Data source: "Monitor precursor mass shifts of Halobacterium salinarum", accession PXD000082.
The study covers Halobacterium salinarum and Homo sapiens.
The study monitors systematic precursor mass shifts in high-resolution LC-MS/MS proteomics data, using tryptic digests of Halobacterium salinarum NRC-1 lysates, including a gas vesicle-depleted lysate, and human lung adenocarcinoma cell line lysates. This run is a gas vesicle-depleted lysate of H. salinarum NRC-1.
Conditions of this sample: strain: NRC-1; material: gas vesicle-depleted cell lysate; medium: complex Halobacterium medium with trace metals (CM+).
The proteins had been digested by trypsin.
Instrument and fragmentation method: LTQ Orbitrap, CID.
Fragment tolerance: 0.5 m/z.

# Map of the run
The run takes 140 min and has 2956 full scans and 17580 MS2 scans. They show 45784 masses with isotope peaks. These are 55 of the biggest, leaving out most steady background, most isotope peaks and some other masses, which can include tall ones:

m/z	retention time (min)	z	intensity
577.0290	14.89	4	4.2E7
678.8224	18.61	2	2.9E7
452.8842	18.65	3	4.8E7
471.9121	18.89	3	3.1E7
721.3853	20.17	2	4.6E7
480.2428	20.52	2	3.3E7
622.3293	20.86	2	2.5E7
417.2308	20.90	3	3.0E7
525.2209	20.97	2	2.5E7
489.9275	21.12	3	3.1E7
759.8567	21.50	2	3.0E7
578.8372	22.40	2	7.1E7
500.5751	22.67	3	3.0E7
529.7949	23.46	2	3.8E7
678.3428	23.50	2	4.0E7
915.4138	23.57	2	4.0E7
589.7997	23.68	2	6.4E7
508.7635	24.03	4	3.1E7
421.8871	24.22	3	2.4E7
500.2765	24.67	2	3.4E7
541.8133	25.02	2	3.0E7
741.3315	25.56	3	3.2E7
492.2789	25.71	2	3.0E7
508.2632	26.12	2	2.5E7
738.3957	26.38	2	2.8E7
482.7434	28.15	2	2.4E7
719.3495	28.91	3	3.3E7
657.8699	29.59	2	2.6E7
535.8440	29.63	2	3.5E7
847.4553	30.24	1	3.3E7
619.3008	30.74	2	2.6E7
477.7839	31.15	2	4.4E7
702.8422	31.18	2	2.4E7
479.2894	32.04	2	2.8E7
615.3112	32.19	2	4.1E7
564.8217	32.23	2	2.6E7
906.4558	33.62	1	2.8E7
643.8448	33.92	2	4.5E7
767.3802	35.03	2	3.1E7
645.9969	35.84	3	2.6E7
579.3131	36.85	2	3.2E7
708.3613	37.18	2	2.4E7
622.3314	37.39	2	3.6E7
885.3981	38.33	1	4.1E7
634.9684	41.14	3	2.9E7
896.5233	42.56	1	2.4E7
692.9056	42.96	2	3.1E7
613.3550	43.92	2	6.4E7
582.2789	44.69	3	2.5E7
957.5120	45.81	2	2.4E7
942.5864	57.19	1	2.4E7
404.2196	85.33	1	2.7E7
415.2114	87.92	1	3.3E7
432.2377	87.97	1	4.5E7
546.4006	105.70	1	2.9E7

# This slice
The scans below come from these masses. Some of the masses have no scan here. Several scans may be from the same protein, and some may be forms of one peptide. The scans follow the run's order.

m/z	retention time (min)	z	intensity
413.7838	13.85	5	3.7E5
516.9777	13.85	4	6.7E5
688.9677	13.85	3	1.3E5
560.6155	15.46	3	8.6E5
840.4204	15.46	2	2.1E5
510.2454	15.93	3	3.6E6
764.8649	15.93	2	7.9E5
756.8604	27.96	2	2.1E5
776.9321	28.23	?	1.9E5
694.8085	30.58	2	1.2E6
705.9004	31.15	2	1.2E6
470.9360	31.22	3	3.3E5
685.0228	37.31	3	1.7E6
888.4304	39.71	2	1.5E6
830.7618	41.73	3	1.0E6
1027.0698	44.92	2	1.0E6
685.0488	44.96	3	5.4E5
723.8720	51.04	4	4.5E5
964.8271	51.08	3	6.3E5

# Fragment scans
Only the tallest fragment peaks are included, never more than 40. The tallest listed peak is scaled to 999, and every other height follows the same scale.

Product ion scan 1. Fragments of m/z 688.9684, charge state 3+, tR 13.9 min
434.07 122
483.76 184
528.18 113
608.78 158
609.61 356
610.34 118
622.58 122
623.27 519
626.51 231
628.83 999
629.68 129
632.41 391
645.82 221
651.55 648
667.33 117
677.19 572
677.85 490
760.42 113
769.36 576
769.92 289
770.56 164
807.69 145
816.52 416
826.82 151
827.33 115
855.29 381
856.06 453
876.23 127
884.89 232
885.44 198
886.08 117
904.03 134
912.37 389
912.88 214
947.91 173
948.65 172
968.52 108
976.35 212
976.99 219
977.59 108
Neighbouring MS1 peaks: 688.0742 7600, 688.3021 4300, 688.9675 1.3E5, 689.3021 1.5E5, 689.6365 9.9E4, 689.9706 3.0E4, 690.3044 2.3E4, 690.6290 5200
Assigned peaks:
434.07  y3
609.61  y10^2
667.33  y11^2
769.36  y13^2
826.82  y14^2
855.29  y15^2
912.37  y16^2
608.78  y16^3
947.91  y17^2
632.41  y17^3
976.35  y18^2
651.55  y18^3
528.18  b6
677.19  b13^2
816.52  b16^2
884.89  b17^2
483.76  y8^2 or b10-H2O^2
Top candidate: LGANGDGFDHDRPAAHHDY, 99%

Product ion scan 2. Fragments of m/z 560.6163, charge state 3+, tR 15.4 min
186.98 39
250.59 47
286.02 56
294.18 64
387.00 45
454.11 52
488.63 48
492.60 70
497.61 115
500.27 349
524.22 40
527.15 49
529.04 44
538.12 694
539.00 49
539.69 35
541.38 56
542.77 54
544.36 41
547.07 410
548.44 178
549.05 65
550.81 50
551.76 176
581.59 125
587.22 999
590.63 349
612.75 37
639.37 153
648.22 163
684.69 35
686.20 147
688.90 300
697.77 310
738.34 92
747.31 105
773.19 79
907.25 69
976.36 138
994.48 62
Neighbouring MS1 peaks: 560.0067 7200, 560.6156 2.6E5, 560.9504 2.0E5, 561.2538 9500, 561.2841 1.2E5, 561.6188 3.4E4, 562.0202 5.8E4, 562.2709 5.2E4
Assigned peaks:
500.27  y4
250.59  y4^2
587.22  y5
294.18  y5^2
686.20  y6
773.19  y7
612.75  y12^2
648.22  y13^2
697.77  y14^2
747.31  y15^2
186.98  b2
527.15  b6
907.25  b10
454.11  b10^2
994.48  b11
497.61  b11^2
547.07  b12^2
590.63  b13^2
688.90  b15^2
738.34  y15-H2O^2
976.36  b11-H2O
488.63  b11-H2O^2
538.12  b12-H2O^2
581.59  b13-H2O^2
639.37  b14^2 or y13-H2O^2
Top candidate: DAVVAAHDGASVSPVER, 99%

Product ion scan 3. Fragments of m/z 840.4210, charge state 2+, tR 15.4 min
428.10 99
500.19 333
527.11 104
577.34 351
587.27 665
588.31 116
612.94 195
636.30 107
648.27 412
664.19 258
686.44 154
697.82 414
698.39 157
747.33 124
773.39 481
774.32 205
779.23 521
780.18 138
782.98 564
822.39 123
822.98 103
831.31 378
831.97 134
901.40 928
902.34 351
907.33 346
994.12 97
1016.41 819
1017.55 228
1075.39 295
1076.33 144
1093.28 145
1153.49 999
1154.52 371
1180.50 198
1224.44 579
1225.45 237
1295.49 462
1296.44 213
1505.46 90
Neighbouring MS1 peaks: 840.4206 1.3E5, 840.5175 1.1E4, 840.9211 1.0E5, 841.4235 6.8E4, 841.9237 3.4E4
The same neutral mass as scan 2, in a different charge state and at about the same time. Recurring here: that scan's y4, y5, y6, y7, y12^2, y13^2, y14^2 and y15^2.
Assigned peaks:
500.19  y4
587.27  y5
686.44  y6
773.39  y7
901.40  y9
1016.41  y10
1153.49  y11
577.34  y11^2
1224.44  y12
612.94  y12^2
1295.49  y13
648.27  y13^2
697.82  y14^2
747.33  y15^2
782.98  y16^2
527.11  b6
664.19  b7
779.23  b8
907.33  b10
1180.50  b13
1075.39  b12-H2O
428.10  a5
636.30  a7
831.31  precursor-H2O^2
588.31  y5 13C
774.32  y7 13C
780.18  b8 13C
902.34  y9 13C
1017.55  y10 13C
1076.33  b12-H2O 13C
1154.52  y11 13C
1225.45  y12 13C
1296.44  y13 13C
Top candidate: DAVVAAHDGASVSPVER, 99%

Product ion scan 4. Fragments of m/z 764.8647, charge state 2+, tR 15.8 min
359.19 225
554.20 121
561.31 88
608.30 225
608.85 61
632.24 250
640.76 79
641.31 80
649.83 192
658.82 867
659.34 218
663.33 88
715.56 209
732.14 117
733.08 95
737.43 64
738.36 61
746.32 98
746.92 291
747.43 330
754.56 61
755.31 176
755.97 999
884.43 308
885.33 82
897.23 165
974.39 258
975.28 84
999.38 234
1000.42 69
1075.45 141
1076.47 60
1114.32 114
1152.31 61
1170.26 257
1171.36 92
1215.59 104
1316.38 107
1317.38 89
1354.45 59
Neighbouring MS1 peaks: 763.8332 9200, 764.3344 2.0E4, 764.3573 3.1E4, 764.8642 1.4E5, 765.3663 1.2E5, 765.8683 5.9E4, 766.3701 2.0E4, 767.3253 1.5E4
Assigned peaks:
359.19  y3
561.31  y5
632.24  y6
747.43  y7
884.43  y8
999.38  y9
1114.32  y10
1215.59  y11
608.30  y11^2
1316.38  y12
658.82  y12^2
715.56  y13^2
897.23  b8
1170.26  b11
1354.45  b13
649.83  y12-H2O^2
1152.31  b11-H2O
755.97  precursor-H2O^2
885.33  y8 13C
1000.42  y9 13C
1171.36  b11 13C
1317.38  y12 13C
Top candidate: VLTTDDHDASDALR, 99%

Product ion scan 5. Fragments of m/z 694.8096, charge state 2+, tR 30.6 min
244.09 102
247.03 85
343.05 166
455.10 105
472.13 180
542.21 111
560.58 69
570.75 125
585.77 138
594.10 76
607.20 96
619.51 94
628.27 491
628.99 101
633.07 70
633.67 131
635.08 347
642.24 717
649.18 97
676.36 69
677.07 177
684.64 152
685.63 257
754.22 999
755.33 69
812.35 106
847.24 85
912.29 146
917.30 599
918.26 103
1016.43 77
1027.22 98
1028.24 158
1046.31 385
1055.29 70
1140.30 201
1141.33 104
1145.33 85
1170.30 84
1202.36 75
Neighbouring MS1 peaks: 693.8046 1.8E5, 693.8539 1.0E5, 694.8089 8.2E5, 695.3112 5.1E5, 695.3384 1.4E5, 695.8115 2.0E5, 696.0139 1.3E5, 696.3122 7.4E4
Assigned peaks:
542.21  y5
754.22  y7
917.30  y8
1046.31  y9
1145.33  y10
1202.36  y11
244.09  b2
343.05  b3
472.13  b4
635.08  b5
847.24  b7
1055.29  b9
1170.30  b10
585.77  b10^2
642.24  b11^2
1028.24  y9-H2O
455.10  b4-NH3
607.20  a5
685.63  precursor-H2O^2
755.33  y7 13C
Top candidate: WGVEYPDAHDLS, 99%

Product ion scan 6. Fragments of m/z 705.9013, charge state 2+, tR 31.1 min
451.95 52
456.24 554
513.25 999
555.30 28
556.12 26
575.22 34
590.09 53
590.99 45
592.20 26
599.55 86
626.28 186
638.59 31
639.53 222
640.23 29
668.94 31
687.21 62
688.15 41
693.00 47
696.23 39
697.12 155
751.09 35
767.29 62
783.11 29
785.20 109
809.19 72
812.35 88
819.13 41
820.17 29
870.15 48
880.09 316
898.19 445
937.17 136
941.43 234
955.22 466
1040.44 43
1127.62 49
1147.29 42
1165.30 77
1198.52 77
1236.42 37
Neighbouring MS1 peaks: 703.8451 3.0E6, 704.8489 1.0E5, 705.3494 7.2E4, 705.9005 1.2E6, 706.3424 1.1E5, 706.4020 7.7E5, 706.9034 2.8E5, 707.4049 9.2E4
Assigned peaks:
456.24  y4
513.25  y5
626.28  y6
812.35  y8
941.43  y9
1040.44  y10
1127.62  y11
1198.52  y12
785.20  b8
898.19  b9
955.22  b10
1236.42  b13
696.23  b7-H2O
767.29  b8-H2O
937.17  b10-H2O
599.55  y12^2 or b6
Top candidate: IVASVEDAIGPIAR, 99%

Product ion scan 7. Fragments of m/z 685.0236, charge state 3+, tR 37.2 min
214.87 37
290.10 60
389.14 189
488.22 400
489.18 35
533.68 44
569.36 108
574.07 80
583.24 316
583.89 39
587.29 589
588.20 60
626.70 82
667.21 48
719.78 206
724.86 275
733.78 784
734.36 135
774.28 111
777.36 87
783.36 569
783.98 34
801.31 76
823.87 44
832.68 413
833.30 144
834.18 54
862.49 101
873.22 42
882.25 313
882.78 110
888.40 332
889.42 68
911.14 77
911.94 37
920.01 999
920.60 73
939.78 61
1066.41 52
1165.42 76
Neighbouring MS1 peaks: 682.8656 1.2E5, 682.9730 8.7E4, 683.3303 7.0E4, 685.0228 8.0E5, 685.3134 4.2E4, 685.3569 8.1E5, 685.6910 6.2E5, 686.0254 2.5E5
Assigned peaks:
290.10  y2
389.14  y3
488.22  y4
587.29  y5
801.31  y7
888.40  y8
719.78  y14^2
777.36  y15^2
862.49  y17^2
920.01  y18^2
1066.41  b11
533.68  b11^2
1165.42  b12
583.24  b12^2
626.70  b13^2
733.78  b15^2
783.36  b16^2
832.68  b17^2
882.25  b18^2
939.78  b19^2
724.86  b15-H2O^2
774.28  b16-H2O^2
823.87  b17-H2O^2
569.36  y5-H2O or y17-H2O^3
588.20  y5 13C
889.42  y8 13C
Top candidate: TLDGLDGVSHAVSDVVVVDR, 99%

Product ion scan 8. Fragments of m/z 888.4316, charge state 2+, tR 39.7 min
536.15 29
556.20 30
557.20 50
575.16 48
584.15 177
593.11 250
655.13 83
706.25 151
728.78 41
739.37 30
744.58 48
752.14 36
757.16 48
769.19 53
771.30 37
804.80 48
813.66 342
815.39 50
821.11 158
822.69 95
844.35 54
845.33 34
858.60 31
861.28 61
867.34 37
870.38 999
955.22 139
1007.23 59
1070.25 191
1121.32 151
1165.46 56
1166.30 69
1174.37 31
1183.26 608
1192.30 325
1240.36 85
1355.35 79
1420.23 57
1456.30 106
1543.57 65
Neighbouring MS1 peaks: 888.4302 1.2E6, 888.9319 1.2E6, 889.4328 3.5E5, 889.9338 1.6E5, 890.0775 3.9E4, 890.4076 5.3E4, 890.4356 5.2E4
Assigned peaks:
536.15  y5
593.11  y6
706.25  y7
821.11  y8
1007.23  y10
1121.32  y11
1192.30  y12
584.15  b5
655.13  b6
769.19  b7
955.22  b9
1070.25  b10
1183.26  b11
1240.36  b12
1355.35  b13
1456.30  b14
1543.57  b15
575.16  y6-H2O
1174.37  y12-H2O
752.14  b7-NH3
1165.46  b11-H2O
1166.30  b11-NH3
556.20  a5
Top candidate: LLEDIANDADLGDTSTL, 99%

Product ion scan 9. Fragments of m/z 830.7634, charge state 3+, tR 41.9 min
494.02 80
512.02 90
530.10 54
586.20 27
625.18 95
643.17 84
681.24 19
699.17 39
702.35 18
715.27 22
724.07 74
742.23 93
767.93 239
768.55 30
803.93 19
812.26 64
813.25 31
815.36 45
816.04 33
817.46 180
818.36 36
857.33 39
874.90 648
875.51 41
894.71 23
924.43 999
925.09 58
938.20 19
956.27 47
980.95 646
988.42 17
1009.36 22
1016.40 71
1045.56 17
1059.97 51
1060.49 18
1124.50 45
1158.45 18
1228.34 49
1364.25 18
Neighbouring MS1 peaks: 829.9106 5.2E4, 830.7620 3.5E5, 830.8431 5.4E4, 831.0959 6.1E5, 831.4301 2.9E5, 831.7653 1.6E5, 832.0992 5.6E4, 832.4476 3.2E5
Assigned peaks:
767.93  y16^2
817.46  y17^2
874.90  y18^2
924.43  y19^2
980.95  y20^2
1016.40  y21^2
1059.97  y22^2
1124.50  y23^2
530.10  b5
643.17  b6
742.23  b7
857.33  b8
956.27  b9
875.51  b18^2
625.18  b6-H2O
512.02  y4 or b5-H2O
Top candidate: EIESAIVDVPGVAEAAVVGGDHDLK, 90%

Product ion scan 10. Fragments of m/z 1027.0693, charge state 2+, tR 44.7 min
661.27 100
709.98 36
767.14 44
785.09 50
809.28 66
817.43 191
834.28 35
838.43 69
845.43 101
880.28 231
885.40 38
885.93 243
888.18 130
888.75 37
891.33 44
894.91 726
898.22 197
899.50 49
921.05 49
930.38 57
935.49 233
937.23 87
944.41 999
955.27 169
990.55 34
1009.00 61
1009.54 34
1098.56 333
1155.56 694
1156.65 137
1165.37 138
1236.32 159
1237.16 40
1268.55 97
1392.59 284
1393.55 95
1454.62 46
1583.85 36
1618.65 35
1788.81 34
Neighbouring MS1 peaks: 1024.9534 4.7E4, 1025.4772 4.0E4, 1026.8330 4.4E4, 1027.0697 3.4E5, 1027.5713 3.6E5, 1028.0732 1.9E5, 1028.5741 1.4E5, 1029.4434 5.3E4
Against scan 6, the neutral mass is about 642.34 Da heavier. Recurring here: scan 6's b8, b9, b10 and b13. Moved by the same mass: that scan's y4 to 1098.56 (y10 here), y5 to 1155.56 (y11 here), y6 to 1268.55 (y12 here), y8 to 1454.62 (y14 here), y9 to 1583.85 (y15 here).
Assigned peaks:
661.27  y6
817.43  y7
888.18  y8
1098.56  y10
1155.56  y11
1268.55  y12
1454.62  y14
1583.85  y15
885.40  y17^2
921.05  y18^2
785.09  b8
898.22  b9
955.27  b10
1165.37  b12
1236.32  b13
1392.59  b14
1618.65  b16
845.43  b17^2
1788.81  b18
894.91  b18^2
944.41  b19^2
767.14  b8-H2O
880.28  b9-H2O
937.23  b10-H2O
935.49  b19-H2O^2
1156.65  y11 13C
1237.16  b13 13C
1393.55  b14 13C
Top candidate: IVASVEDAIGPIARPEAVVF, 99%

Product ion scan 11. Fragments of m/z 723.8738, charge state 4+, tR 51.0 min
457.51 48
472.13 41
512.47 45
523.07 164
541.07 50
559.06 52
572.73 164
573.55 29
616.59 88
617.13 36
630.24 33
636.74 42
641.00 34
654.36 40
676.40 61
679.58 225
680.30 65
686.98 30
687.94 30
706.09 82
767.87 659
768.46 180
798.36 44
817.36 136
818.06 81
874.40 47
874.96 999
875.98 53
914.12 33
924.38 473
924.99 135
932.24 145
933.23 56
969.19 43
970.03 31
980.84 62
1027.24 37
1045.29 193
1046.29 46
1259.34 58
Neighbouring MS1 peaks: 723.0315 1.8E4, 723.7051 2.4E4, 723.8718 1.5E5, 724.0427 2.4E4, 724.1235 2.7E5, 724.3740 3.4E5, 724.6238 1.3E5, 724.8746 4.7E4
Compared with scan 9, the neutral mass is about 402.20 Da heavier. The peaks in common include that scan's y16^2, y17^2, y18^2, y19^2 and y20^2. Shifted by that mass: that scan's b5 to 932.24 (b9 here), b6 to 1045.29 (b10 here).
Assigned peaks:
541.07  y11^2
767.87  y16^2
817.36  y17^2
874.96  y18^2
924.38  y19^2
616.59  y19^3
980.84  y20^2
654.36  y20^3
932.24  b9
1045.29  b10
523.07  b10^2
572.73  b11^2
679.58  b13^2
933.23  b9 13C
1046.29  b10 13C
Top candidate: LGTMEIESAIVDVPGVAEAAVVGGDHDLK, 90%

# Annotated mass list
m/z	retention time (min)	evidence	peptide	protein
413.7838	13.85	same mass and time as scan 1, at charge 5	LGANGDGFDHDRPAAHHDY	acs2
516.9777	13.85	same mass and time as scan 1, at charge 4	LGANGDGFDHDRPAAHHDY	acs2
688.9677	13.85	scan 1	LGANGDGFDHDRPAAHHDY	acs2
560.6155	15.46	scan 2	DAVVAAHDGASVSPVER	acs2
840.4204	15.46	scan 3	DAVVAAHDGASVSPVER	acs2
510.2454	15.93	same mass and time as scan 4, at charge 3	VLTTDDHDASDALR	acs2
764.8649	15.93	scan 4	VLTTDDHDASDALR	acs2
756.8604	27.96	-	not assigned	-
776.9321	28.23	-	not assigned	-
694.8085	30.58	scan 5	WGVEYPDAHDLS	acs2
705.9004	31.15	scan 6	IVASVEDAIGPIAR	acs2
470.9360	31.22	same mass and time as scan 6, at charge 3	IVASVEDAIGPIAR	acs2
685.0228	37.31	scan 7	TLDGLDGVSHAVSDVVVVDR	acs2
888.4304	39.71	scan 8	LLEDIANDADLGDTSTL	acs2
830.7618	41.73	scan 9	EIESAIVDVPGVAEAAVVGGDHDLK	acs2
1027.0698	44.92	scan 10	IVASVEDAIGPIARPEAVVF	acs2
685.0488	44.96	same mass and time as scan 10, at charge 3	IVASVEDAIGPIARPEAVVF	acs2
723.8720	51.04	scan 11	LGTMEIESAIVDVPGVAEAAVVGGDHDLK	acs2
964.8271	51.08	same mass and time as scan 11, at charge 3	LGTMEIESAIVDVPGVAEAAVVGGDHDLK	acs2

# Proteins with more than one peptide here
- Scans 1, 2, 3, 4, 5, 6, 7, 8, 9, 10 and 11: 10 peptides of Acetate--CoA ligase (acs2, Q9HQU8). These scans cover residues 210-265, 379-390, 548-576, 584-597, 600-619 and 635-651 of its 667 residues.